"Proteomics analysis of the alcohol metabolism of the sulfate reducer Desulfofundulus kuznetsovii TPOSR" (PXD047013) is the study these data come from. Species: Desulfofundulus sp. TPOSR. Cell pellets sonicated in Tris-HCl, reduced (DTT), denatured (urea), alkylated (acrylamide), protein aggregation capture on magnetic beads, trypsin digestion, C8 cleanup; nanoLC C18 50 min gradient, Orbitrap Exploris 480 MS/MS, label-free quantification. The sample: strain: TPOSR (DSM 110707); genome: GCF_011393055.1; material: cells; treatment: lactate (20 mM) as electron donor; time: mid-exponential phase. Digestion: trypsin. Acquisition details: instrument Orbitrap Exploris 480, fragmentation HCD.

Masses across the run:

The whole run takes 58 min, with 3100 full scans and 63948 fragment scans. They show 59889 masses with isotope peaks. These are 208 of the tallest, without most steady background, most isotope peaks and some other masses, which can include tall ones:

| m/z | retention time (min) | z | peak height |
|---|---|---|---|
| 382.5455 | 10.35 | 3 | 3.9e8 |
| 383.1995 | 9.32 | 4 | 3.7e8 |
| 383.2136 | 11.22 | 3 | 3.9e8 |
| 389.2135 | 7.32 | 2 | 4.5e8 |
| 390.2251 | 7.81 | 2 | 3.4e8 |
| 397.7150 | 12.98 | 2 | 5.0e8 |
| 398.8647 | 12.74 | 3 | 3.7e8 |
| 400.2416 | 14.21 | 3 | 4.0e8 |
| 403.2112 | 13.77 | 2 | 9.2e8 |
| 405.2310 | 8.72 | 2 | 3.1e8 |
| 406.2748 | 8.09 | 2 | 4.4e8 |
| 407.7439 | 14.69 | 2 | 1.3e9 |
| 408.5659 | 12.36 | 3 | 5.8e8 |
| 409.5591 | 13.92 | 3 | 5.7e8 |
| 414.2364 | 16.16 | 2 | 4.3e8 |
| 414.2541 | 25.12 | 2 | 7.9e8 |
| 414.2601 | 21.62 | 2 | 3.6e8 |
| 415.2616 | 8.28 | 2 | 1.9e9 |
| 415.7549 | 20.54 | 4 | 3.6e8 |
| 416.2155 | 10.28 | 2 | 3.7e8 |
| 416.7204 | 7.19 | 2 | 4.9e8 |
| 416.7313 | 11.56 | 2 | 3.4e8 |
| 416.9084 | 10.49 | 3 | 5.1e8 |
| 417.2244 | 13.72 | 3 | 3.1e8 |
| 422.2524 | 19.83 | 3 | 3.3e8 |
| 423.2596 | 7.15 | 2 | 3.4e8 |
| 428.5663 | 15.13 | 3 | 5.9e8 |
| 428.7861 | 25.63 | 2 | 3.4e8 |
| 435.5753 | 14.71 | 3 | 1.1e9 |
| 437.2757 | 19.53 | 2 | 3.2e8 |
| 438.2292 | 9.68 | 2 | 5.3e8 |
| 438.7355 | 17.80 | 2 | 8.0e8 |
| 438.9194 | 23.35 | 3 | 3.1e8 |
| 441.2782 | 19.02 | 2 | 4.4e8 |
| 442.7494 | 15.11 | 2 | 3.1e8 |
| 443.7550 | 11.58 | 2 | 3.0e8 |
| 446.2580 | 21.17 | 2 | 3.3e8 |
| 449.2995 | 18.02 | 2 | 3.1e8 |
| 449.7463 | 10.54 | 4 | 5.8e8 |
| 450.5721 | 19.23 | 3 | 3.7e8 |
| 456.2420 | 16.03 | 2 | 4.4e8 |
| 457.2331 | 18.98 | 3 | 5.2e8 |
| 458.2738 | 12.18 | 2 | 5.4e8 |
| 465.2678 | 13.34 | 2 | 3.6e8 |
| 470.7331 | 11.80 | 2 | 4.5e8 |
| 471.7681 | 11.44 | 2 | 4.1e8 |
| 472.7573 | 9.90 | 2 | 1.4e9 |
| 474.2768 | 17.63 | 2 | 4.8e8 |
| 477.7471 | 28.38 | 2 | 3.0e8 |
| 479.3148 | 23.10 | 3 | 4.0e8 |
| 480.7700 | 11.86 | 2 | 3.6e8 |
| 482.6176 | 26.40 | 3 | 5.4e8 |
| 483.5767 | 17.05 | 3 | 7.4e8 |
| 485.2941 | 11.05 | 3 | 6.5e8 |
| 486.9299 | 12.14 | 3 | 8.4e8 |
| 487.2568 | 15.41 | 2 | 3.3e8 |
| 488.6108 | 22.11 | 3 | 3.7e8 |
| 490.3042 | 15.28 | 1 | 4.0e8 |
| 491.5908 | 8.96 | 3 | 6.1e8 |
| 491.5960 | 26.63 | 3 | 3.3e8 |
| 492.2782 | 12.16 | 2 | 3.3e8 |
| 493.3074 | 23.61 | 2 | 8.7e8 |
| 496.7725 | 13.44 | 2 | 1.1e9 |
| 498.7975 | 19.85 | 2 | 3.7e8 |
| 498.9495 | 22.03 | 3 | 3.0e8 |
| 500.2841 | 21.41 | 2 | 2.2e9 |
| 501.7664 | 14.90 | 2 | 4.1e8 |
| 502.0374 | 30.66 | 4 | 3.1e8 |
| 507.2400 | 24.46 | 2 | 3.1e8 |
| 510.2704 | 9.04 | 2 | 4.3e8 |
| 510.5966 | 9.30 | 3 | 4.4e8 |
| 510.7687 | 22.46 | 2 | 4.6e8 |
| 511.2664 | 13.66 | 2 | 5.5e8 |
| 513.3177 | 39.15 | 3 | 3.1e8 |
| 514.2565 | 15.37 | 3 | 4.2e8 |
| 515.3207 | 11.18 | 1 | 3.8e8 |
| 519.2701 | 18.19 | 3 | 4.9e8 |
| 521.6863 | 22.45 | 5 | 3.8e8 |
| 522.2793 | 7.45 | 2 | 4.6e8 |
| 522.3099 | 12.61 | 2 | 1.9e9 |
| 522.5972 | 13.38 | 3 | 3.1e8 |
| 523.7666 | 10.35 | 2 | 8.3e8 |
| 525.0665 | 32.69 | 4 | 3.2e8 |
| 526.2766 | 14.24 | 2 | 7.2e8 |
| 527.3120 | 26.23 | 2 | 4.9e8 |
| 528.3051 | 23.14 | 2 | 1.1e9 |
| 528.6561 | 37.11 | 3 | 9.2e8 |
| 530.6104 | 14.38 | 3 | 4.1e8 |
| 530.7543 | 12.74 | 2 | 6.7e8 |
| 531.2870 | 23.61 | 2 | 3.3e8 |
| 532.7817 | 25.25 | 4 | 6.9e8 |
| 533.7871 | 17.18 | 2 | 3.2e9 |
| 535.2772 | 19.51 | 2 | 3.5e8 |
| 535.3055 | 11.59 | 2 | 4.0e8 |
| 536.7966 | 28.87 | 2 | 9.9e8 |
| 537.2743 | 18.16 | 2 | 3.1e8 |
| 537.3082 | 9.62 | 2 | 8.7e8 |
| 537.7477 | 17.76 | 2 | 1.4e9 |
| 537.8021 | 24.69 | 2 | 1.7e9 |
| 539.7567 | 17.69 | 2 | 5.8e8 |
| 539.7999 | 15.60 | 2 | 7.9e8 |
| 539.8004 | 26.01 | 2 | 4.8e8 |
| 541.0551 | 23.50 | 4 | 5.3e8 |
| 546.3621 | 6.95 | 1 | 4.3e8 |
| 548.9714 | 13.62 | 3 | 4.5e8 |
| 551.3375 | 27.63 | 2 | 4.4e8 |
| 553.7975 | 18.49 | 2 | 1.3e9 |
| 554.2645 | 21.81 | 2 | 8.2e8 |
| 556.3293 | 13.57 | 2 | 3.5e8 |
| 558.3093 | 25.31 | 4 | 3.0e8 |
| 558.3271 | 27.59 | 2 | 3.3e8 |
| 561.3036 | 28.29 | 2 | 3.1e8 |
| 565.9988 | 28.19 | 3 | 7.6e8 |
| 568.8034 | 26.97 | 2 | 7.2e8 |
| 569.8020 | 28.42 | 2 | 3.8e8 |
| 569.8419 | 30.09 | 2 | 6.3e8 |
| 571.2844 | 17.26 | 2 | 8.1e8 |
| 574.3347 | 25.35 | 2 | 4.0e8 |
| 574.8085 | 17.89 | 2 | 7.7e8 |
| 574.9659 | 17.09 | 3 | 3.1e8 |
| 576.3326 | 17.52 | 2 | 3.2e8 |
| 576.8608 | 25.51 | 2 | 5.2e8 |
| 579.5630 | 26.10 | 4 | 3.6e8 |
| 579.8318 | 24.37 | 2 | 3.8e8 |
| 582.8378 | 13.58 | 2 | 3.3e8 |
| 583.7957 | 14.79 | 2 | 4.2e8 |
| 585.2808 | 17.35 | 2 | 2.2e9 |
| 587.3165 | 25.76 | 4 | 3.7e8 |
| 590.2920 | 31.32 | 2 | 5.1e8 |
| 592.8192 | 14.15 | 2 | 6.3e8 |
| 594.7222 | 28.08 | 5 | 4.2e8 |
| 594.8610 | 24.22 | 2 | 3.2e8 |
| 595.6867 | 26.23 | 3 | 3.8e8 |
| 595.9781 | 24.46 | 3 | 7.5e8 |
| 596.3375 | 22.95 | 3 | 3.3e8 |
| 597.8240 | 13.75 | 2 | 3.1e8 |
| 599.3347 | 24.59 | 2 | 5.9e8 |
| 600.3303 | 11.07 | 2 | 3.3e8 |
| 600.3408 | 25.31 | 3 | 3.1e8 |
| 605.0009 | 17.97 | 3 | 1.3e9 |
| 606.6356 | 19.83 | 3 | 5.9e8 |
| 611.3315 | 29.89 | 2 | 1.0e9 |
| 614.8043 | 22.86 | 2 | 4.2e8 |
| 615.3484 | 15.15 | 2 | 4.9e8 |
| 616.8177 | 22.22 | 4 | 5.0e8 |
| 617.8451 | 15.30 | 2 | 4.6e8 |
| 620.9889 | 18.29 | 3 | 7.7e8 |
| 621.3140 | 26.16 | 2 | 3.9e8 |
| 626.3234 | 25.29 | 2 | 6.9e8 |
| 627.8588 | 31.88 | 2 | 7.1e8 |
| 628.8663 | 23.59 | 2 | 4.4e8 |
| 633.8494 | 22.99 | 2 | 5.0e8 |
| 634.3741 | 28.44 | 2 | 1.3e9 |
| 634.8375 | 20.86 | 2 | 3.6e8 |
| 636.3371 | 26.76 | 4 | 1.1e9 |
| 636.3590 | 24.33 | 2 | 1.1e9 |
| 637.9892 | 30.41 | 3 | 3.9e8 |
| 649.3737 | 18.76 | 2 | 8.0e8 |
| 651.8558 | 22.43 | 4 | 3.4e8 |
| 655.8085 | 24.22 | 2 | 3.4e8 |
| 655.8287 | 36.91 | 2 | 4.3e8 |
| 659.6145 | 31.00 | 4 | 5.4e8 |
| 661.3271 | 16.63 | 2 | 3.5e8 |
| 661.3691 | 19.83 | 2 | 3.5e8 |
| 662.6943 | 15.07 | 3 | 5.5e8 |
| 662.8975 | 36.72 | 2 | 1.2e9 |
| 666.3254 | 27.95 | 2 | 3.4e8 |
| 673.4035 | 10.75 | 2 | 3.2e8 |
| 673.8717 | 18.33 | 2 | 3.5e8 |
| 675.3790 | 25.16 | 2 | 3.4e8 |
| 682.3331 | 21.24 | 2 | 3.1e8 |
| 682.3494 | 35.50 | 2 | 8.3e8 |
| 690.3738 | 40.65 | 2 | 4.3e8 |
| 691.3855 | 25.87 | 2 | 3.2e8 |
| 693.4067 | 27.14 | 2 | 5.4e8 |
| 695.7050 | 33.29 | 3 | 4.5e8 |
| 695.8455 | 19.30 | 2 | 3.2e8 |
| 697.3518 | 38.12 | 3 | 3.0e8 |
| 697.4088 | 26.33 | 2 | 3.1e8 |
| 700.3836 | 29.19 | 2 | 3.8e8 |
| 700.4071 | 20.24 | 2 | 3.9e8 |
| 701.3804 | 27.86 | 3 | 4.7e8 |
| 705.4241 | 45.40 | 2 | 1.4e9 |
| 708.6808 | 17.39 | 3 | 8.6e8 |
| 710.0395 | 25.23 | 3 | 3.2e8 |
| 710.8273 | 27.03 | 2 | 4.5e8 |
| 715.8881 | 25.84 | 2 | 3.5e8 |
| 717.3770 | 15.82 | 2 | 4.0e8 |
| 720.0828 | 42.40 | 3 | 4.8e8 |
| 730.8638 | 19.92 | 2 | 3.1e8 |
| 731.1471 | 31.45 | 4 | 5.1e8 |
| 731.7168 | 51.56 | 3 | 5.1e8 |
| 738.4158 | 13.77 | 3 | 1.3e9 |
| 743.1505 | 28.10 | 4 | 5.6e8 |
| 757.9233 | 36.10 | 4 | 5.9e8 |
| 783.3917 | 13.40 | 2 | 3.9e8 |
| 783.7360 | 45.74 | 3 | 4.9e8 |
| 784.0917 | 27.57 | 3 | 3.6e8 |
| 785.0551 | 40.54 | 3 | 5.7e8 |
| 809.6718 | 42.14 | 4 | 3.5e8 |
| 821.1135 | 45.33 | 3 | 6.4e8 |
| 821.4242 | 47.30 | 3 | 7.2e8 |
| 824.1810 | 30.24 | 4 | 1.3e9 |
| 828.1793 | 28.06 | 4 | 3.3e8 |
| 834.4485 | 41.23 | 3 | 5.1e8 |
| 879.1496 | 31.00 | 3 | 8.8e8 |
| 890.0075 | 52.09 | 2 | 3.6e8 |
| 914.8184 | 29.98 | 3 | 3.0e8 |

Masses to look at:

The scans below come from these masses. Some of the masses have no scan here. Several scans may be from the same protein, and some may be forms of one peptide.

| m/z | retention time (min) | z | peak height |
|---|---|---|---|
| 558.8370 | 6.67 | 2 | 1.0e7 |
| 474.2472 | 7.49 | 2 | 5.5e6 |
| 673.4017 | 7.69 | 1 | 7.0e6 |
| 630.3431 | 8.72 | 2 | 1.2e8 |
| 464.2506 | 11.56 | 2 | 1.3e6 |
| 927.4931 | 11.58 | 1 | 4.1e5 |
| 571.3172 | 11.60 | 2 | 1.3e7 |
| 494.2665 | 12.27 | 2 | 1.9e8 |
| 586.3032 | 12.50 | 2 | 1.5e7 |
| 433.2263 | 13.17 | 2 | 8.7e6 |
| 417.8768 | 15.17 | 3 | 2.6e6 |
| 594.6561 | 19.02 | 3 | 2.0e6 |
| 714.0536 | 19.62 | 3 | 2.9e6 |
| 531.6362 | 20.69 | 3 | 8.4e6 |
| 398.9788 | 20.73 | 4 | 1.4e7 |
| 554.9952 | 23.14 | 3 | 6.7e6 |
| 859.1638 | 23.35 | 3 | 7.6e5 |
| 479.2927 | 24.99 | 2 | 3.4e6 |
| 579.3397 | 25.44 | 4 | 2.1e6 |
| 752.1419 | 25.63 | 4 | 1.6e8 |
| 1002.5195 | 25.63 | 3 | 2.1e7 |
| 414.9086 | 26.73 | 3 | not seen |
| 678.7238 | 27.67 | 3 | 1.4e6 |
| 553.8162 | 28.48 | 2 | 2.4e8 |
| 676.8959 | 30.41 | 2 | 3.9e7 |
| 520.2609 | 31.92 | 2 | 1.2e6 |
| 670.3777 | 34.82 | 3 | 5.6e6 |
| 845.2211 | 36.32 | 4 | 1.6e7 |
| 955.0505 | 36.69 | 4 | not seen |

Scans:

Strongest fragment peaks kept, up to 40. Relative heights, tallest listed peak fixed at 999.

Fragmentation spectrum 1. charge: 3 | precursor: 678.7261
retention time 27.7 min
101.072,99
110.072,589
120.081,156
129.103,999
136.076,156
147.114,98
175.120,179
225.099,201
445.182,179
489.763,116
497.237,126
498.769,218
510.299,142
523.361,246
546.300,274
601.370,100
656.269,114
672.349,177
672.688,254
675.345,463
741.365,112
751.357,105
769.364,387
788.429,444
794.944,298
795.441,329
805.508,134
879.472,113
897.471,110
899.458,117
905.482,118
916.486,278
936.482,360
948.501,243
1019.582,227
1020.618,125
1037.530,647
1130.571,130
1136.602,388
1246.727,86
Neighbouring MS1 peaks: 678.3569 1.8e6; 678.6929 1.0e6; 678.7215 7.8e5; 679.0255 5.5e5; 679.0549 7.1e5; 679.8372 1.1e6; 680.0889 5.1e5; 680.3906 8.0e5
Fragment annotation: y1 +R (175.120), y5 (546.300), y6 +E (675.345), y7 +I (788.429), y8 +Q (916.486), y10 +DV (1130.571), b5 (523.361), b10 (1019.582), b10(2+) (510.299), b12 +VQ (1246.727), y8-NH3 (899.458), int. PQGVD (497.237), imm(Q) (101.072)
Proposed peptides:
1. KPIALPQGVDVQIEGNTVR (prob. 90%)
Protein: Large ribosomal subunit protein uL6 (rplF, A0A1M6G997, Desulfofundulus thermosubterraneus)
Probably co-isolated: HSGYPGGLKVTGYDELLAR (3+), giving b2 (225.099), b4 (445.182), y5 (601.370), b8 (769.364), y8 (936.482), y9 (1037.530), y10 (1136.602)

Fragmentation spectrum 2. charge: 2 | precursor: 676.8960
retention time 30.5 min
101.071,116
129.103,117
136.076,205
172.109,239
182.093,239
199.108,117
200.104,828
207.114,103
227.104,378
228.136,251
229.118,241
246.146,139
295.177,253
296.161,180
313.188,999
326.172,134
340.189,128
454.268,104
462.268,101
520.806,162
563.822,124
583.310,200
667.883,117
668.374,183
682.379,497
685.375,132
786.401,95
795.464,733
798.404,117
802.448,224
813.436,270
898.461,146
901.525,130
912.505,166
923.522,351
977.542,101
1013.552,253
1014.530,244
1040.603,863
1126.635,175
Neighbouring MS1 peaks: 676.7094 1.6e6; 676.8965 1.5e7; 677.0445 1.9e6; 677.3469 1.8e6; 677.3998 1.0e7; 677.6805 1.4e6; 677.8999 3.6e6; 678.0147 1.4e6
Fragment annotation: y2 +QV (246.146), y9 (1040.603), y9(2+) (520.806), b2 +QA (200.104), b3 +I (313.188), y2-H2O (228.136), y2-NH3 (229.118), b2-H2O (182.093), b3-H2O (295.177), b3-NH3 (296.161), a1 (101.071), a2 (172.109), int. PE-CO (199.108), int. PE (227.104), int. IPE (340.189)
Proposed peptides:
1. QAIPEIKEVVQV (prob. 90%)
Protein: NifU family protein (GFC01_09745, A0A6N7ISP7, Desulfofundulus thermobenzoicus)

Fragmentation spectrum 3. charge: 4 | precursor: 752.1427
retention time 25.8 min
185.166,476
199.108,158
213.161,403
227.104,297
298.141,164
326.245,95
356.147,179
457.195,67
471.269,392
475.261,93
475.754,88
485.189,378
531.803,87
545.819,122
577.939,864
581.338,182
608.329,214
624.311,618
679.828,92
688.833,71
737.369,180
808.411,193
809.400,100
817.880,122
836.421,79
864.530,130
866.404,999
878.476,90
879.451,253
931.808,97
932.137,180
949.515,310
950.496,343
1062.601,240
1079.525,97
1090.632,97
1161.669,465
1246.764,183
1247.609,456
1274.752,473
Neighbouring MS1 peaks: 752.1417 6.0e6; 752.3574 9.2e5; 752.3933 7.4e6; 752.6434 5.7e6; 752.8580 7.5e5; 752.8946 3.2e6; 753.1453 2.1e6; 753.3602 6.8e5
Fragment annotation: y5 (471.269), y6 +H (608.329), y7 +E (737.369), y8 +A (808.411), y9 +A (879.451), y10 +A (950.496), y11 +E (1079.525), y13 +PA (1247.609), y13(2+) (624.311), y14(2+) +E (688.833), y16(2+) +EE (817.880), y17(2+) +P (866.404), y17(3+) (577.939), y27(3+) (931.808), b2 +LV (213.161), b3 +L (326.245), b8 (864.530), b10 +PE (1090.632), b10(2+) (545.819), b11 +A (1161.669), b11(2+) (581.338), b12 +L (1274.752), y14-H2O(2+) (679.828), a2 (185.166), a12 (1246.764), int. PE-CO (199.108), int. PE (227.104), int. APE (298.141), int. PEE (356.147), int. PEEE (485.189), y27(3+) 13C (932.137)
Proposed peptides:
1. LVLVDRPAPEALPEEEPAEAAAEHPAGAR (prob. 75%)

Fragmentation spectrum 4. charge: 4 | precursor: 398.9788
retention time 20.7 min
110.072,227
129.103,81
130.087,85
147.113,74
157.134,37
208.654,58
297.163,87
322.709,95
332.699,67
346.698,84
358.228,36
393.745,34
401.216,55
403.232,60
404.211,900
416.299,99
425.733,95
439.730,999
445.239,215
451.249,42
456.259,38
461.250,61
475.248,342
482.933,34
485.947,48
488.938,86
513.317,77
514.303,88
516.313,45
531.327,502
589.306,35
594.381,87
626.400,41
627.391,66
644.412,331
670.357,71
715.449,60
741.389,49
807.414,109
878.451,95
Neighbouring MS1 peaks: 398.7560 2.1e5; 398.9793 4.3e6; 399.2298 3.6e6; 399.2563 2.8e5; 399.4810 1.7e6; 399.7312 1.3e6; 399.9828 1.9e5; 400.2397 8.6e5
Fragment annotation: y1 +K (147.113), y3 +RL (416.299), y3(2+) (208.654), y4 +D (531.327), y5 +L (644.412), y5(2+) (322.709), y6 +A (715.449), y6(2+) (358.228), y7(2+) +A (393.745), y13(3+) (485.947), b5(2+) (297.163), b6(2+) +V (346.698), b7 +D (807.414), b7(2+) (404.211), b8 +A (878.451), b8(2+) (439.730), b9(2+) +A (475.248), b11(2+) +LD (589.306), b12(3+) +R (445.239), b13(3+) +L (482.933), y1-H2O (129.103), y1-NH3 (130.087), y4-H2O (513.317), y4-NH3 (514.303), y5-H2O (626.400), int. GRLE (456.259), imm(H) (110.072)
Proposed peptides:
1. HGRLEVDAALDRLK (prob. 99%)
Protein: PurE domain-containing protein (SAMN02745219_01154, A0A1M6E987, Desulfofundulus thermosubterraneus)

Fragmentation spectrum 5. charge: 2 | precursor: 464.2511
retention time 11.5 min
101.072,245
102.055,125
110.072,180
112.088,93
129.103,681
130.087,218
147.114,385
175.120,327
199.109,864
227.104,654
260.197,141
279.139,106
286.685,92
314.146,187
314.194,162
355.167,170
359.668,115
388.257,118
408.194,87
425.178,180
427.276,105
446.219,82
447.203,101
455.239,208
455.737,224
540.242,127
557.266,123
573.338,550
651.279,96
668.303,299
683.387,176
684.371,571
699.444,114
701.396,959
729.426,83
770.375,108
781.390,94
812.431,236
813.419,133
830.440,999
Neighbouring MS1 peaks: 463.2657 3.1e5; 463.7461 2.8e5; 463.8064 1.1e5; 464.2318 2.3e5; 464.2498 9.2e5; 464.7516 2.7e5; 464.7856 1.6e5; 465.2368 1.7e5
Fragment annotation: y1 +K (147.114), y2 +I (260.197), y3 +Q (388.257), y5 +GQ (573.338), y6 +Q (701.396), y7 +E (830.440), b2 +PE (227.104), b3 +Q (355.167), b5 +GQ (540.242), b6 +Q (668.303), b7 +I (781.390), y1-H2O (129.103), y1-NH3 (130.087), y6-NH3 (684.371), y7-H2O (812.431), y7-NH3 (813.419), b6-NH3 (651.279), a2 (199.109), parent-NH3(2+) (455.737), int. QGQ (314.146), imm(Q) (101.072), imm(E) (102.055)
Proposed peptides:
1. PEQGQQIK (prob. 99%)
Protein: DUF2680 domain-containing protein (SAMN02745219_00700, A0A1M6CJ99, Desulfofundulus thermosubterraneus)

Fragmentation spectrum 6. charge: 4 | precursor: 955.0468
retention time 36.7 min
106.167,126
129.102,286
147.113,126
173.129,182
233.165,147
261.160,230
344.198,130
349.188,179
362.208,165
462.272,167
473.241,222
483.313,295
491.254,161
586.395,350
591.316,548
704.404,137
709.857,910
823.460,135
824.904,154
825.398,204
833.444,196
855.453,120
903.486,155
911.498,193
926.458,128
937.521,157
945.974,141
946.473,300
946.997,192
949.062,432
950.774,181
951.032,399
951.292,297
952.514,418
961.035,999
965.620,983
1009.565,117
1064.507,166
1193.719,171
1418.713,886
Fragment annotation: y1 +K (147.113), y3(2+) +VV (173.129), y9 (965.620), y9(2+) (483.313), y11 +EV (1193.719), y18(2+) (949.062), b17(2+) (911.498), b18(2+) +V (961.035), b19(2+) +P (1009.565), y1-H2O (129.102), b8-NH3 (823.460), b18-NH3(2+) (952.514), int. PPPG (349.188), int. PPPGL (462.272), int. PPPGLE (591.316)
Proposed peptides:
1. QGNKLVLSVGYSHPVEIVPPPGLEIEVPAPNKIVVK (prob. 60%)
Protein: Large ribosomal subunit protein uL6 (rplF, A0A1M6G997, Desulfofundulus thermosubterraneus), if the peptide is right

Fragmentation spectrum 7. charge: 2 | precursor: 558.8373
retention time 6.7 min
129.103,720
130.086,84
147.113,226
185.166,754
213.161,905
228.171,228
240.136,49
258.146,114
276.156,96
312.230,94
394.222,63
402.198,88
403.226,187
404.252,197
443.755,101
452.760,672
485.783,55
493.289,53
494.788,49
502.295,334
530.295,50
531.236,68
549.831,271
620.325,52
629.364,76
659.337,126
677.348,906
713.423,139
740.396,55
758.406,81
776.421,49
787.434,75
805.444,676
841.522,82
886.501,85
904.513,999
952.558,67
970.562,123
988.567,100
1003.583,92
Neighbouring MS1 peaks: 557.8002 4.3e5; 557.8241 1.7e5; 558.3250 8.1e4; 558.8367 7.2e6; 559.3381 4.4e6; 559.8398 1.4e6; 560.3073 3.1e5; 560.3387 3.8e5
Fragment annotation: y1 +K (147.113), y2 +E (276.156), y3 +K (404.252), y5 +TD (620.325), y6 +G (677.348), y7 +K (805.444), y7(2+) (403.226), y8 +V (904.513), y8(2+) (452.760), y9 +V (1003.583), y9(2+) (502.295), b2 +IV (213.161), b3 +V (312.230), b7 (713.423), b8 +K (841.522), b9 +E (970.562), b9(2+) (485.783), y1-H2O (129.103), y1-NH3 (130.086), y2-H2O (258.146), y6-H2O (659.337), y7-H2O (787.434), y7-H2O(2+) (394.222), y8-H2O (886.501), y8-H2O(2+) (443.755), y9-H2O(2+) (493.289), b9-H2O (952.558), a2 (185.166), parent-H2O(2+) (549.831), int. VK (228.171), int. KGTD (402.198)
Proposed peptides:
1. IVVKGTDKEK (prob. 99%)
Protein: Large ribosomal subunit protein uL6 (rplF, A0A1M6G997, Desulfofundulus thermosubterraneus)

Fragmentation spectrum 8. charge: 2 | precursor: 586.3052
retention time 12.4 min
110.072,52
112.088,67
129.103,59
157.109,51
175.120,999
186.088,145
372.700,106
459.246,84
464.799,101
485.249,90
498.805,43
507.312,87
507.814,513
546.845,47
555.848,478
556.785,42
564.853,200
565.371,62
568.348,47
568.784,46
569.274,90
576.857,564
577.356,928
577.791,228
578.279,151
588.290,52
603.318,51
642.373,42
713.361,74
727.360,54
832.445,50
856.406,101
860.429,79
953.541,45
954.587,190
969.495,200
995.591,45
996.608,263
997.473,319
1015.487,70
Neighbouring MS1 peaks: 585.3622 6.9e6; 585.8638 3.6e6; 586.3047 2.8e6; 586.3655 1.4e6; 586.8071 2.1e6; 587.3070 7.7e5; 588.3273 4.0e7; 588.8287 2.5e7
Fragment annotation: y1 +R (175.120), y3 +FH (459.246), y4 +E (588.290), y5(2+) +R (372.700), b2 +GQ (186.088), b6 (713.361), b7 +F (860.429), y1-H2O (157.109), y5-NH3 (727.360), y6-NH3 (856.406), y7-NH3 (969.495), y7-NH3(2+) (485.249), parent-NH3(2+) (577.791), imm(H) (110.072), imm(R-NH3) (112.088)
Proposed peptides:
1. GQLEREFHR (prob. 99%)
Protein: Large ribosomal subunit protein uL6 (rplF, A0A1M6G997, Desulfofundulus thermosubterraneus)

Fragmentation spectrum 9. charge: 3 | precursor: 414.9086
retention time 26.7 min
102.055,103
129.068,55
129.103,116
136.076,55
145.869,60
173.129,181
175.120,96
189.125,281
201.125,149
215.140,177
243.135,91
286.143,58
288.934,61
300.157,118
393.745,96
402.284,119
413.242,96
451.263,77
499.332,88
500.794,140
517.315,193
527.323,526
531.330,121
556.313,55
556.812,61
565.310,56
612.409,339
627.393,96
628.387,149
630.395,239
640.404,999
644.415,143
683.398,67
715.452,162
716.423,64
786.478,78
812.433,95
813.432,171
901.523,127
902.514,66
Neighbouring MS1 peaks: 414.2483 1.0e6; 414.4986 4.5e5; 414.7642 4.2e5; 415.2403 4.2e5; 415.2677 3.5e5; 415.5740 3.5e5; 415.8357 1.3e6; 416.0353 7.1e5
Relative to scan 4, the neutral mass is about 350.18 Da lighter. Shared peaks include scan 4's y4, y5, y6 and y7(2+).
Fragment annotation: y4 (531.330), y5 +L (644.415), y6 +A (715.452), y7 +A (786.478), y7(2+) (393.745), y8 +D (901.523), y8(2+) (451.263), y9(2+) +V (500.794), y10(2+) +E (565.310), b2 +LE (243.135), y1-H2O (129.103), y5-NH3 (627.393), y10-H2O(2+) (556.313), y10-NH3(2+) (556.812), a2 (215.140), int. VDA (286.143), int. ALD (300.157), imm(E) (102.055)
Proposed peptides:
1. LEVDAALDRLK (prob. 99%)
Protein: PurE domain-containing protein (SAMN02745219_01154, A0A1M6E987, Desulfofundulus thermosubterraneus)

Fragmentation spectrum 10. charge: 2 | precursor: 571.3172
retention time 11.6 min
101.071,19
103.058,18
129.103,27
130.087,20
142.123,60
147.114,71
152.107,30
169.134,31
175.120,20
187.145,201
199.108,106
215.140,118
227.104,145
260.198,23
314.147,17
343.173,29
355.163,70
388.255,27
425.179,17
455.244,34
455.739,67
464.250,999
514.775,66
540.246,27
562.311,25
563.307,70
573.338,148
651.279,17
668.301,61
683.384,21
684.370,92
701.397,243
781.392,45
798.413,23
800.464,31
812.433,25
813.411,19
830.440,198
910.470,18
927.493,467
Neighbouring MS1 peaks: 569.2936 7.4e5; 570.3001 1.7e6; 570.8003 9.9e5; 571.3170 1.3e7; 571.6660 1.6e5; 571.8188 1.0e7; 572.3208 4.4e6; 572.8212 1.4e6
Against scan 5, the neutral mass is about 214.13 Da heavier. Recurring here: scan 5's y1, y2, y3, y5, y6 and y7.
Fragment annotation: y1 +K (147.114), y2 +I (260.198), y3 +Q (388.255), y5 +GQ (573.338), y6 +Q (701.397), y7 +E (830.440), y8 +P (927.493), y8(2+) (464.250), y9(2+) +T (514.775), b2 +LT (215.140), y1-H2O (129.103), y1-NH3 (130.087), y6-NH3 (684.370), y7-H2O (812.433), y7-NH3 (813.411), y8-NH3 (910.470), y8-H2O(2+) (455.244), y8-NH3(2+) (455.739), a2 (187.145), parent-H2O(2+) (562.311), int. TP (199.108), int. PE (227.104), int. QGQ (314.147), int. PEQ (355.163), int. PEQGQ (540.246), int. PEQGQQ (668.301), imm(Q) (101.071)
Proposed peptides:
1. LTPEQGQQIK (prob. 99%)
Protein: DUF2680 domain-containing protein (SAMN02745219_00700, A0A1M6CJ99, Desulfofundulus thermosubterraneus)

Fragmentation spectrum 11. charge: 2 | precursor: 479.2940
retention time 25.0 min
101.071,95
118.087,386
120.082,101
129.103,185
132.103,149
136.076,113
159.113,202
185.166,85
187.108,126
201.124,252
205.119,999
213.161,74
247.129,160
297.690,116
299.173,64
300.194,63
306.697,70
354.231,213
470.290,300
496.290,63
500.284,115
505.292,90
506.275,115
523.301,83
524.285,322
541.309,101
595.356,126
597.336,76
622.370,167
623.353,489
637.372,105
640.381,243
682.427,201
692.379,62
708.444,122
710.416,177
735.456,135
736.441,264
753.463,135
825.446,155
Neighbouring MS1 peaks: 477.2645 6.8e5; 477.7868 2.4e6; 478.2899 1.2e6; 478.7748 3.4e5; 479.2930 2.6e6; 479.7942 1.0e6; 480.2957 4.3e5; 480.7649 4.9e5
Fragment annotation: y1 +V (118.087), y2 +S (205.119), b5 (541.309), b6 +V (640.381), b7 +L (753.463), y2-H2O (187.108), y3-H2O (300.194), b5-H2O (523.301), b5-NH3 (524.285), b6-H2O (622.370), b6-NH3 (623.353), b7-H2O (735.456), b7-NH3 (736.441), a1 (101.071), parent-H2O(2+) (470.290), int. LV-CO (185.166), int. LS (201.124), int. LV (213.161)
Proposed peptides:
1. QGNKLVLSV (prob. 99%)
Protein: Large ribosomal subunit protein uL6 (rplF, A0A1M6G997, Desulfofundulus thermosubterraneus)

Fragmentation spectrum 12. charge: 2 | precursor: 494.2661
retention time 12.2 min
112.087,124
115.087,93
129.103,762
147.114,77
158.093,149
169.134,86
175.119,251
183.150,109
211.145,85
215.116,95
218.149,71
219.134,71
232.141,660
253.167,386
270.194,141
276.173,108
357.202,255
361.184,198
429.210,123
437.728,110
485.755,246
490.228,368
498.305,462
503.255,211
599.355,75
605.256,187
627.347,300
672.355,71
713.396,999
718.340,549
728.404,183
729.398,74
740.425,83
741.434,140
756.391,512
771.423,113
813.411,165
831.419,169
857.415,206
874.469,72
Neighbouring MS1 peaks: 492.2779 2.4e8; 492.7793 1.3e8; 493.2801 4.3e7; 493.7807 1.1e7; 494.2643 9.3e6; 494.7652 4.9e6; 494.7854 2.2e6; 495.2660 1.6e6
Fragment annotation: y1 +R (175.119), y2 +G (232.141), y3 +E (361.184), y4 +E (490.228), y5 +D (605.256), y6 +L (718.340), y7(2+) +R (437.728), b2 +IR (270.194), b4 +LD (498.305), b5 +E (627.347), b6 +E (756.391), b7 +G (813.411), y1-NH3 (158.093), y2-NH3 (215.116), y7-NH3 (857.415), y7-NH3(2+) (429.210), b2-NH3 (253.167), a5 (599.355), parent-NH3(2+) (485.755), imm(R-NH3) (112.087)
Proposed peptides:
1. IRLDEEGR (prob. 99%)
Protein: Large ribosomal subunit protein uL6 (rplF, A0A1M6G997, Desulfofundulus thermosubterraneus)

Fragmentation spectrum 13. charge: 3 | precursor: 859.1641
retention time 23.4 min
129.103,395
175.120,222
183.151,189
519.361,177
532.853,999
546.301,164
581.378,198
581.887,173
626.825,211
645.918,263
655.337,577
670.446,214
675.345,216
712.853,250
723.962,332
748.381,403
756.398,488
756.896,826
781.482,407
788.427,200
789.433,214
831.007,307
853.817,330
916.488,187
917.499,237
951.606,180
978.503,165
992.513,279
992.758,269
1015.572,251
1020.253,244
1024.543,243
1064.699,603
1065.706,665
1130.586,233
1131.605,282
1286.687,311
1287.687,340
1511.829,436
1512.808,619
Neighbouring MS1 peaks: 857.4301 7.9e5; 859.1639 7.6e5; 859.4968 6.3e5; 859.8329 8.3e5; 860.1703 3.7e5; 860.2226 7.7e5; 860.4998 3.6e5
Against scan 1, this peptide measures about 541.31 Da heavier. Shared peaks include that scan's y1, y5, y6, y7, y8 and y10. Moved by the same mass: scan 1's b5 to 1064.699 (b10 here).
Fragment annotation: y1 +R (175.120), y5 (546.301), y6 +E (675.345), y7 +I (788.427), y8 +Q (916.488), y9 +V (1015.572), y10 +D (1130.586), y12 +GV (1286.687), y14(2+) +PQ (756.398), b6 (670.446), b9 +PIA (951.606), b10 +L (1064.699), b10(2+) (532.853), b11(2+) +P (581.378), y14(2+) 13C (756.896), b10 13C (1065.706), y12 13C (1287.687)
Proposed peptides:
1. SRIGKKPIALPQGVDVQIEGNTVR (prob. 99%)
Protein: Large ribosomal subunit protein uL6 (rplF, A0A1M6G997, Desulfofundulus thermosubterraneus)

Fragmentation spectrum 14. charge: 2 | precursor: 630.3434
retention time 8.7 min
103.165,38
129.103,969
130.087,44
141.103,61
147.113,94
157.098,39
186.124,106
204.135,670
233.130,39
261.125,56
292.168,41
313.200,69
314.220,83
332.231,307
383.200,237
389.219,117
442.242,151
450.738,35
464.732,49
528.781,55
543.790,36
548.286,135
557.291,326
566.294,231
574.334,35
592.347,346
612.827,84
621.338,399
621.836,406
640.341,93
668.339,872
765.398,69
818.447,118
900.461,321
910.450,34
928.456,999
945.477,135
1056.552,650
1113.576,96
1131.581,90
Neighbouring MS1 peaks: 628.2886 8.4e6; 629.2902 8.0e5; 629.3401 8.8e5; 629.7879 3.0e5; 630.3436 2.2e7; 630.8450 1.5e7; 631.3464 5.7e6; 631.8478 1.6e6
Fragment annotation: y1 +K (147.113), y2 +G (204.135), y3 +K (332.231), y5 +PY (592.347), y7 +PE (818.447), b2 +GV (157.098), b3 +R (313.200), b4 +E (442.242), b6 +PE (668.339), b7 +P (765.398), b7(2+) (383.200), b8 +Y (928.456), b8(2+) (464.732), b9 +K (1056.552), b9(2+) (528.781), b10 +G (1113.576), b10(2+) (557.291), y1-NH3 (130.087), y2-H2O (186.124), y3-H2O (314.220), y9-NH3(2+) (543.790), b8-H2O (910.450), b10-H2O(2+) (548.286), a2 (129.103), a6 (640.341), a8 (900.461), parent-H2O(2+) (621.338), parent-NH3(2+) (621.836), int. PY-CO (233.130), int. PY (261.125), int. YK (292.168), int. PYK (389.219)
Proposed peptides:
1. GVREPEPYKGK (prob. 99%)
Protein: Large ribosomal subunit protein uL6 (rplF, A0A1M6G997, Desulfofundulus thermosubterraneus)

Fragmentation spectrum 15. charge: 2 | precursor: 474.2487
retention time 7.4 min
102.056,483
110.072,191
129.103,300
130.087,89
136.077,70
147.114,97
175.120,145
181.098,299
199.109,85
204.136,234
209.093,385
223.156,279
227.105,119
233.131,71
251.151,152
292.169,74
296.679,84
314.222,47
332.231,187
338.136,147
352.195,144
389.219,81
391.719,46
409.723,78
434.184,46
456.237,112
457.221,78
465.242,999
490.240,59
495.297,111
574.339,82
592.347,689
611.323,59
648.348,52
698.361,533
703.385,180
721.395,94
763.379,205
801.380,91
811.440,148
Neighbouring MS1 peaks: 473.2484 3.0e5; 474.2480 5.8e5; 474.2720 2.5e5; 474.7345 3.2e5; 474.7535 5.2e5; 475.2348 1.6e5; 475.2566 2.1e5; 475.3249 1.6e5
Compared with scan 14, this peptide measures about 312.19 Da lighter. Shared peaks include scan 14's y1, y2, y3 and y5. Shifted by that mass: that scan's b10 to 801.380 (b7 here).
Fragment annotation: y1 +K (147.114), y2 +G (204.136), y3 +K (332.231), y4 +Y (495.297), y5 +P (592.347), y5(2+) (296.679), y6 +E (721.395), y7(2+) +P (409.723), b2 +EP (227.105), b7 (801.380), y1-H2O (129.103), y1-NH3 (130.087), y3-H2O (314.222), y6-H2O (703.385), y6-H2O(2+) (352.195), b2-H2O (209.093), b3-H2O (338.136), a1 (102.056), a2 (199.109), parent-H2O(2+) (465.242), int. YK (292.169), int. PYK (389.219), imm(Y) (136.077)
Proposed peptides:
1. EPEPYKGK (prob. 99%)
Protein: Large ribosomal subunit protein uL6 (rplF, A0A1M6G997, Desulfofundulus thermosubterraneus)

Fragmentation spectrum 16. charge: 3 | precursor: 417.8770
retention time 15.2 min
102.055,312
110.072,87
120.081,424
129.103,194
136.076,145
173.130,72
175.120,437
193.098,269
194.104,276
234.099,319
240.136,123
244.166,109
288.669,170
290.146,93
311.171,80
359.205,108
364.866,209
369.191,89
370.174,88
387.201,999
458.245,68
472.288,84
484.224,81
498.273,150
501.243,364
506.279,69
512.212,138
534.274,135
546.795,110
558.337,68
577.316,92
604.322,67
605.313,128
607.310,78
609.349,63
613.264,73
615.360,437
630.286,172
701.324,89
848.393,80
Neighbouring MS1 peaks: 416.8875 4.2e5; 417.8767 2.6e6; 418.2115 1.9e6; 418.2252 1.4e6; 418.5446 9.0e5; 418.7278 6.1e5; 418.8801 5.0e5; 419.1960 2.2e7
Fragment annotation: y1 +R (175.120), y2 +D (290.146), y3 +P (387.201), y3(2+) (194.104), y4 +N (501.243), y5 +E (630.286), y6 +A (701.324), y7 +F (848.393), y3-H2O (369.191), y3-NH3 (370.174), y5-NH3 (613.264), b2-NH3 (240.136), b4-NH3 (534.274), b5-H2O (604.322), b5-NH3 (605.313), imm(E) (102.055), imm(F) (120.081)
Proposed peptides:
1. QKFFAENPDR (prob. 99%)
Protein: DUF2680 domain-containing protein (SAMN02745219_00700, A0A1M6CJ99, Desulfofundulus thermosubterraneus)

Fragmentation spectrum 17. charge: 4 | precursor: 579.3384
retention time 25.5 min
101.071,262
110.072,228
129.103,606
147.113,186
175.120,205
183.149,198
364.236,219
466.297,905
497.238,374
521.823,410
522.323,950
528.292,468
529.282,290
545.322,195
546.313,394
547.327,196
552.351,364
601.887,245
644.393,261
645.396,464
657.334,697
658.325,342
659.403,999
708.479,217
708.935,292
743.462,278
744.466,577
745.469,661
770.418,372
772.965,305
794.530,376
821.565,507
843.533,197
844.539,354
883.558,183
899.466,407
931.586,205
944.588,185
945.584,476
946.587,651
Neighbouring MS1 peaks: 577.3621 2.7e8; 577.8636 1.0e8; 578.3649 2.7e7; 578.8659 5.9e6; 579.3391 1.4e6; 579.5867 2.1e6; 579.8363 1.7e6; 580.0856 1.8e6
Fragment annotation: y1 +R (175.120), y5 (528.292), y6 +E (657.334), y7 +I (770.418), b7 (708.479), b8 +L (821.565), b11(2+) +PQG (552.351), b12(2+) +V (601.887), b13(2+) +D (659.403), b14(2+) +V (708.935), b15(2+) +Q (772.965), int. PQGVD (497.238), imm(Q) (101.071)
Proposed peptides:
1. IGKKPIALPQGVDVQIEGNT(-h2o)VR (prob. 35%)
Protein: Large ribosomal subunit protein uL6 (rplF, A0A1M6G997, Desulfofundulus thermosubterraneus), if the peptide is right

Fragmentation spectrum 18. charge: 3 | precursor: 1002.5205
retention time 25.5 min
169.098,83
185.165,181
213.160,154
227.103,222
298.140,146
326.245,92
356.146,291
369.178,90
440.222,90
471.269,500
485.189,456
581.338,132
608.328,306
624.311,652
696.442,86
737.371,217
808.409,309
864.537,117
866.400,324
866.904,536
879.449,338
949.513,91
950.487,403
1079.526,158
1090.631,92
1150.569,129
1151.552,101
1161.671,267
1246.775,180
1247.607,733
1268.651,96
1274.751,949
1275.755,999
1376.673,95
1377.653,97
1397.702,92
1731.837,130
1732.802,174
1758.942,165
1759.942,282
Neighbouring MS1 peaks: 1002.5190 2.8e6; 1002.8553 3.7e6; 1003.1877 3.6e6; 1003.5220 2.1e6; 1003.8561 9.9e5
Fragment annotation: y5 (471.269), y6 +H (608.328), y7 +E (737.371), y8 +A (808.409), y9 +A (879.449), y9(2+) (440.222), y10 +A (950.487), y11 +E (1079.526), y12 +A (1150.569), y13 +P (1247.607), y13(2+) (624.311), y14 +E (1376.673), y17(2+) +PEE (866.400), b2 +LV (213.160), b3 +L (326.245), b6 +VDR (696.442), b8 +PA (864.537), b10 +PE (1090.631), b11 +A (1161.671), b11(2+) (581.338), b12 +L (1274.751), b16 (1758.942), a2 (185.165), int. PA (169.098), int. PE (227.103), int. APE (298.140), int. PEE (356.146), int. APEA (369.178), int. PEEE (485.189), y17(2+) 13C (866.904), b12 13C (1275.755), b16 13C (1759.942)
Proposed peptides:
1. LVLVDRPAPEALPEEEPAEAAAEHPAGAR (prob. 75%)

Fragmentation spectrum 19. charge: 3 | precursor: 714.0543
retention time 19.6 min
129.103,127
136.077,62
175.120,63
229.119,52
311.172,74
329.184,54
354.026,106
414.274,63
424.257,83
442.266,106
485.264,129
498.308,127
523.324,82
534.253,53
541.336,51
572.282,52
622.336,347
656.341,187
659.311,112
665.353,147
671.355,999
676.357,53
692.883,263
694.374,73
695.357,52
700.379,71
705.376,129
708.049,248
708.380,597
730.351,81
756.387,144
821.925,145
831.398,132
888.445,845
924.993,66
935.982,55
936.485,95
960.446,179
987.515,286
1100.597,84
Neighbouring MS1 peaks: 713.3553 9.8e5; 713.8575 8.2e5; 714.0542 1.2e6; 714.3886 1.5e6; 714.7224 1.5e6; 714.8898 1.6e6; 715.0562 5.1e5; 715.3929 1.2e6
Fragment annotation: y12(2+) (692.883), y14(2+) +EE (821.925), y16(2+) +LD (935.982), y17(3+) +R (676.357), b4 (498.308), b6 +EE (756.387), b8(2+) +GR (485.264), y1-H2O (129.103), parent-H2O(3+) (708.049), parent-NH3(3+) (708.380), y16(2+) 13C (936.485)
Proposed peptides:
1. IRLDEEGRLVVERPSDEK (prob. 60%)
Protein: Large ribosomal subunit protein uL6 (rplF, A0A1M6G997, Desulfofundulus thermosubterraneus), if the peptide is right
Probably co-isolated: VGATIVPASVGNSEK (2+), giving b4 (329.184), b5 (442.266), y5 (534.253), b6 (541.336), y9 (888.445), y10 (987.515), y11 (1100.597)

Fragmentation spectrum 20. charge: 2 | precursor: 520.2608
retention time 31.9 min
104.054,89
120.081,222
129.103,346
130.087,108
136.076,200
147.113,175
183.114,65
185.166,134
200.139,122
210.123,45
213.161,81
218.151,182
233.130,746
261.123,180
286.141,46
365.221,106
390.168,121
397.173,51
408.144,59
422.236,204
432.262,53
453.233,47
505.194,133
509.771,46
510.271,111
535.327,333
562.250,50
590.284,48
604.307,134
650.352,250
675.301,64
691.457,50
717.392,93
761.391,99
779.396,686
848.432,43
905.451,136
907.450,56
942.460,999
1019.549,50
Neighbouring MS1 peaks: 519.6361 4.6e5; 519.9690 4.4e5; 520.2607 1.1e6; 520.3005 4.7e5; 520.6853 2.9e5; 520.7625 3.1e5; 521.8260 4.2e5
Fragment annotation: y1 +K (147.113), y2 +A (218.151), y3 +F (365.221), y5 +LG (535.327), y6 +D (650.352), y7 +E (779.396), y8 +Y (942.460), b2 +PY (261.123), b3 +E (390.168), b4 +D (505.194), b6 +LG (675.301), y1-H2O (129.103), y1-NH3 (130.087), y2-H2O (200.139), y7-H2O (761.391), a2 (233.130), int. DLG (286.141), int. YED (408.144), imm(F) (120.081), imm(Y) (136.076)
Proposed peptides:
1. PYEDLGFAK (prob. 99%)
Protein: PurE domain-containing protein (SAMN02745219_01154, A0A1M6E987, Desulfofundulus thermosubterraneus)

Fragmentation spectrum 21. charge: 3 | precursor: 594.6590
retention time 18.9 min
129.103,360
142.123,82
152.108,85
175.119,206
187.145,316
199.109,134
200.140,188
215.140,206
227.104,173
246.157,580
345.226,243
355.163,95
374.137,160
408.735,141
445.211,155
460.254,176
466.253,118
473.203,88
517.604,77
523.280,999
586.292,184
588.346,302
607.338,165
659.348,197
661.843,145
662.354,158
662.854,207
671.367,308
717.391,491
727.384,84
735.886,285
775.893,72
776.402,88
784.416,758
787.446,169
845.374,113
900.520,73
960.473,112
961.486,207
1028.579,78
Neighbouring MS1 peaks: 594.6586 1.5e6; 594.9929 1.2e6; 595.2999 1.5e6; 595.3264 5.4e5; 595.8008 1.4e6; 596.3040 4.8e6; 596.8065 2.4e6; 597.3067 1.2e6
Relative to scan 10, this peptide measures about 640.34 Da heavier. Shared peaks include scan 10's b2. Moved by the same mass, divided by the ion's charge: that scan's y1 to 787.446 (y7 here), y2 to 900.520 (y8 here), y3 to 1028.579 (y9 here), y8(2+) to 784.416 (y14(2+) here).
Fragment annotation: y1 +R (175.119), y2 +A (246.157), y6 (659.348), y7 +K (787.446), y8 +I (900.520), y9 +Q (1028.579), y11(2+) +GQ (607.338), y12(2+) +Q (671.367), y13(2+) +E (735.886), y14(2+) +P (784.416), y14(3+) (523.280), b2 +LT (215.140), y12-NH3(2+) (662.854), a2 (187.145), int. TP (199.109), int. KA (200.140), int. PE (227.104), int. PEQ (355.163)
Proposed peptides:
1. LTPEQGQQIKANLDAR (prob. 99%)
Protein: DUF2680 domain-containing protein (SAMN02745219_00700, A0A1M6CJ99, Desulfofundulus thermosubterraneus)

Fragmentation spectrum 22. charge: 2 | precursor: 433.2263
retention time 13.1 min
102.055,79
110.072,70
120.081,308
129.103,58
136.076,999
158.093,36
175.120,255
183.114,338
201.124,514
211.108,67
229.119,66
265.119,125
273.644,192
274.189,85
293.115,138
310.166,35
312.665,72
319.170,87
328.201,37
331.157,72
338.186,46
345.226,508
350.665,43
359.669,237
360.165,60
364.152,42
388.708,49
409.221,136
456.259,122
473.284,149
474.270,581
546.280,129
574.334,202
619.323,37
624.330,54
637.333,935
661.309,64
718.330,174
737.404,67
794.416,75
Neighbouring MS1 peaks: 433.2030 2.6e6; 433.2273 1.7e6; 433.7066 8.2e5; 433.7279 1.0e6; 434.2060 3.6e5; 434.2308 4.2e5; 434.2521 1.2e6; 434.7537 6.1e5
Fragment annotation: y1 +R (175.120), y2 +V (274.189), y3 +A (345.226), y4 +E (474.270), y5 +Y (637.333), y5(2+) (319.170), b2 +EV (229.119), y1-NH3 (158.093), y3-NH3 (328.201), y4-H2O (456.259), y5-H2O (619.323), y5-H2O(2+) (310.166), b2-H2O (211.108), a1 (102.055), a2 (201.124), int. YE-CO (265.119), int. YE (293.115), int. YEA (364.152), imm(Y) (136.076)
Proposed peptides:
1. EVYEAVR (prob. 90%)
Protein: PurE domain-containing protein (SAMN02745219_01154, A0A1M6E987, Desulfofundulus thermosubterraneus)

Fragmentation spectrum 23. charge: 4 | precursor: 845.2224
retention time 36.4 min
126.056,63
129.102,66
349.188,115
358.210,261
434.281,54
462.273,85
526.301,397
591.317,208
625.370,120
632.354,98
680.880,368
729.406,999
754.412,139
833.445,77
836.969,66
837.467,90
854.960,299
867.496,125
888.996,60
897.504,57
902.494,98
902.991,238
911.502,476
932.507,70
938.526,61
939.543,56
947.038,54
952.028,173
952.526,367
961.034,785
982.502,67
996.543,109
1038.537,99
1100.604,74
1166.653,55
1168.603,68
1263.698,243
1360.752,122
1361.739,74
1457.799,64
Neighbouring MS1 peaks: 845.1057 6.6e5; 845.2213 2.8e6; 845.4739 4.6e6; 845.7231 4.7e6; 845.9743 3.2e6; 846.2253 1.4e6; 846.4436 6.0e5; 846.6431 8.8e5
Fragment annotation: y3 +PNK (358.210), y5 +PA (526.301), y6 +V (625.370), y7 +E (754.412), y8 +I (867.496), y9 +E (996.543), y11 +GL (1166.653), y12 +P (1263.698), y12(2+) (632.354), y13 +P (1360.752), y13(2+) (680.880), y14 +P (1457.799), y14(2+) (729.406), b16(2+) (854.960), b17(2+) +I (911.502), b18(2+) +V (961.034), y1-H2O (129.102), b17-H2O(2+) (902.494), b17-NH3(2+) (902.991), b18-H2O(2+) (952.028), b18-NH3(2+) (952.526), int. PPPG (349.188), int. PPPGL (462.273), int. PPPGLE (591.317)
Proposed peptides:
1. QGNKLVLSVGYSHPVEIVPPPGLEIEVPAPNK (prob. 90%)
Protein: Large ribosomal subunit protein uL6 (rplF, A0A1M6G997, Desulfofundulus thermosubterraneus)

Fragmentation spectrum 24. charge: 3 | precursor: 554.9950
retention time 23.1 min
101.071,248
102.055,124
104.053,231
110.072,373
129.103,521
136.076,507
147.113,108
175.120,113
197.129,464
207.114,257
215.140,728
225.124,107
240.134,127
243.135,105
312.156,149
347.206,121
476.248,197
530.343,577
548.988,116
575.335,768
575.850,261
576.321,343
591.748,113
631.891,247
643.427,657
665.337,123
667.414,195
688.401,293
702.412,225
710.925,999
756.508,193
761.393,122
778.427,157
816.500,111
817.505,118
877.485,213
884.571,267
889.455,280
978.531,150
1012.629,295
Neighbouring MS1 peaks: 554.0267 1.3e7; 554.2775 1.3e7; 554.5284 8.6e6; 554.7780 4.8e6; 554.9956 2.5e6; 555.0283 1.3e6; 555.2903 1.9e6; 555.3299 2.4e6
Fragment annotation: y1 +K (147.113), y4 +NLR (530.343), y5 +I (643.427), y6 +I (756.508), y7 +Q (884.571), y8 +Q (1012.629), y10(2+) +LH (631.891), y11(2+) +A (667.414), y12(2+) +S (710.925), b2 +EL (243.135), y1-H2O (129.103), y12-NH3(2+) (702.412), b2-H2O (225.124), b3-H2O (312.156), b7-H2O (761.393), b8-H2O (889.455), a1 (102.055), a2 (215.140), parent-H2O(3+) (548.988), imm(Q) (101.071), imm(H) (110.072)
Proposed peptides:
1. ELSALHQQIINLRK (prob. 99%)
Protein: DUF2680 domain-containing protein (SAMN02745219_00700, A0A1M6CJ99, Desulfofundulus thermosubterraneus)
Probably co-isolated: AYDHHMLDQSAQKIVETAR (4+), giving y1 (175.120), y3 (347.206), y4 (476.248), y6 (688.401), y7 (816.500)

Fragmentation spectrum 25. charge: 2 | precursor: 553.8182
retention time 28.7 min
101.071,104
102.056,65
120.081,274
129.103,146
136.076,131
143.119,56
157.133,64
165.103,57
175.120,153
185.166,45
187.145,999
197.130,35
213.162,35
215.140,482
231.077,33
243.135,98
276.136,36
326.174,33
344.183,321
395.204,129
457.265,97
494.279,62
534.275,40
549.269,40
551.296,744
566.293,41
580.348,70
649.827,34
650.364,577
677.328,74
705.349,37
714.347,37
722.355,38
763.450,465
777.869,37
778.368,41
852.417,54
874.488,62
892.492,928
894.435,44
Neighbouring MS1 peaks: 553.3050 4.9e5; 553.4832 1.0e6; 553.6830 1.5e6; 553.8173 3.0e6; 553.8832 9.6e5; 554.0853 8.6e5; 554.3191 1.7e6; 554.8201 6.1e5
Fragment annotation: y1 +R (175.120), y3 +GY (395.204), y4 +V (494.279), y5 +G (551.296), y6 +V (650.364), y7 +L (763.450), y8 +E (892.492), b2 +TL (215.140), b3 +E (344.183), b4 +L (457.265), y5-NH3 (534.275), y8-H2O (874.488), b2-H2O (197.130), b3-H2O (326.174), a2 (187.145), int. LV-CO (185.166), int. LV (213.162), int. LE (243.135), imm(E) (102.056), imm(Y) (136.076)
Proposed peptides:
1. TLELVGVGYR (prob. 99%)
Protein: Large ribosomal subunit protein uL6 (rplF, A0A1M6G997, Desulfofundulus thermosubterraneus)

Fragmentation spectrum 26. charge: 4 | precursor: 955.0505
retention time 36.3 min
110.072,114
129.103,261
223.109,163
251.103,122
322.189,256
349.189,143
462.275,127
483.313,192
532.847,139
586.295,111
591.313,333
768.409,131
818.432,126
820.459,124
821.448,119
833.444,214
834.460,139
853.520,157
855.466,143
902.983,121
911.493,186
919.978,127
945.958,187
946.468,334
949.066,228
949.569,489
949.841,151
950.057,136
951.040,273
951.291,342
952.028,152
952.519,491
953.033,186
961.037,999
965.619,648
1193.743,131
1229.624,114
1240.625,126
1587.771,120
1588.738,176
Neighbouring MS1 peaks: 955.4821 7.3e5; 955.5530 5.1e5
Relative to scan 23, this peptide measures about 439.31 Da heavier. Shared peaks include that scan's b17(2+) and b18(2+). Shifted by that mass, divided by the ion's charge: that scan's y5 to 965.619 (y9 here), y7 to 1193.743 (y11 here), y14(2+) to 949.066 (y18(2+) here).
Fragment annotation: y9 (965.619), y9(2+) (483.313), y10(2+) +V (532.847), y11 +E (1193.743), y18(2+) (949.066), b17(2+) (911.493), b18(2+) +V (961.037), y1-H2O (129.103), b17-NH3(2+) (902.983), b18-H2O(2+) (952.028), b18-NH3(2+) (952.519), int. PPPG (349.189), int. PPPGL (462.275), int. PPPGLE (591.313), imm(H) (110.072), y18(2+) 13C (949.569)
Proposed peptides:
1. QGNKLVLSVGYSHPVEIVPPPGLEIEVPAPNKIVVK (prob. 60%)
Protein: Large ribosomal subunit protein uL6 (rplF, A0A1M6G997, Desulfofundulus thermosubterraneus), if the peptide is right

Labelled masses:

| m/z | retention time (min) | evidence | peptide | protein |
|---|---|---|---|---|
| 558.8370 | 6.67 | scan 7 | IVVKGTDKEK | rplF |
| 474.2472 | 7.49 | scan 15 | EPEPYKGK | rplF |
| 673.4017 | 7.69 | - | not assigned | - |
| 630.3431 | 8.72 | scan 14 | GVREPEPYKGK | rplF |
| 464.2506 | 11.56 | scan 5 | PEQGQQIK | DUF2680 domain-containing protein (A0A1M6CJ99) |
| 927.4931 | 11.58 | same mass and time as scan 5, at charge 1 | PEQGQQIK | DUF2680 domain-containing protein (A0A1M6CJ99) |
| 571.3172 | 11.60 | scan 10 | LTPEQGQQIK | DUF2680 domain-containing protein (A0A1M6CJ99) |
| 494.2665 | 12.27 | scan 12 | IRLDEEGR | rplF |
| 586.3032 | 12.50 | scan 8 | GQLEREFHR | rplF |
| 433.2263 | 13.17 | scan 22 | EVYEAVR | PurE domain-containing protein (A0A1M6E987) |
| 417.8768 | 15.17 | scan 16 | QKFFAENPDR | DUF2680 domain-containing protein (A0A1M6CJ99) |
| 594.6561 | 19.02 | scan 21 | LTPEQGQQIKANLDAR | DUF2680 domain-containing protein (A0A1M6CJ99) |
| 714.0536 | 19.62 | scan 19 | IRLDEEGRLVVERPSDEK (uncertain) | rplF, if the peptide is right |
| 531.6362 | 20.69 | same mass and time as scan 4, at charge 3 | HGRLEVDAALDRLK | PurE domain-containing protein (A0A1M6E987) |
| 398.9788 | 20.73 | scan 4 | HGRLEVDAALDRLK | PurE domain-containing protein (A0A1M6E987) |
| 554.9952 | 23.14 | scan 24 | ELSALHQQIINLRK | DUF2680 domain-containing protein (A0A1M6CJ99) |
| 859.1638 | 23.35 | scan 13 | SRIGKKPIALPQGVDVQIEGNTVR | rplF |
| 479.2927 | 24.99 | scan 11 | QGNKLVLSV | rplF |
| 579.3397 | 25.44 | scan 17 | IGKKPIALPQGVDVQIEGNT(-h2o)VR (only a guess) | rplF, if the peptide is right |
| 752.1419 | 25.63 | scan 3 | LVLVDRPAPEALPEEEPAEAAAEHPAGAR (uncertain) | - |
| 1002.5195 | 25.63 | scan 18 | LVLVDRPAPEALPEEEPAEAAAEHPAGAR (uncertain) | - |
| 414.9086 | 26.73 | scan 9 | LEVDAALDRLK | PurE domain-containing protein (A0A1M6E987) |
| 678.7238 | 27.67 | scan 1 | KPIALPQGVDVQIEGNTVR | rplF |
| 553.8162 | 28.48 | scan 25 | TLELVGVGYR | rplF |
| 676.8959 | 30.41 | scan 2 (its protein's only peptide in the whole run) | QAIPEIKEVVQV | NifU family protein (A0A6N7ISP7) (rests on one peptide) |
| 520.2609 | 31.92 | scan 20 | PYEDLGFAK | PurE domain-containing protein (A0A1M6E987) |
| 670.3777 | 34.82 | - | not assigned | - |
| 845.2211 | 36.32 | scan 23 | QGNKLVLSVGYSHPVEIVPPPGLEIEVPAPNK | rplF |
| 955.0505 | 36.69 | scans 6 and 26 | QGNKLVLSVGYSHPVEIVPPPGLEIEVPAPNKIVVK (uncertain) | rplF, if the peptide is right |

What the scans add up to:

- Scans 1, 7, 8, 11, 12, 13, 14, 15, 23 and 25: 10 peptides of Large ribosomal subunit protein uL6 (rplF, A0A1M6G997, Desulfofundulus thermosubterraneus). These scans cover residues 2-25, 31-39, 43-50, 87-96, 100-141 and 151-161 of its 183 residues. Scans 6, 17, 19 and 26 may belong here too.
- Scans 4, 9, 20 and 22: 4 peptides of PurE domain-containing protein (SAMN02745219_01154, A0A1M6E987, Desulfofundulus thermosubterraneus). These scans cover residues 15-28, 31-39 and 86-92 of its 253 residues.
- Scans 5, 10, 16, 21 and 24: 5 peptides of DUF2680 domain-containing protein (SAMN02745219_00700, A0A1M6CJ99, Desulfofundulus thermosubterraneus). These scans cover residues 37-50 and 62-87 of its 133 residues.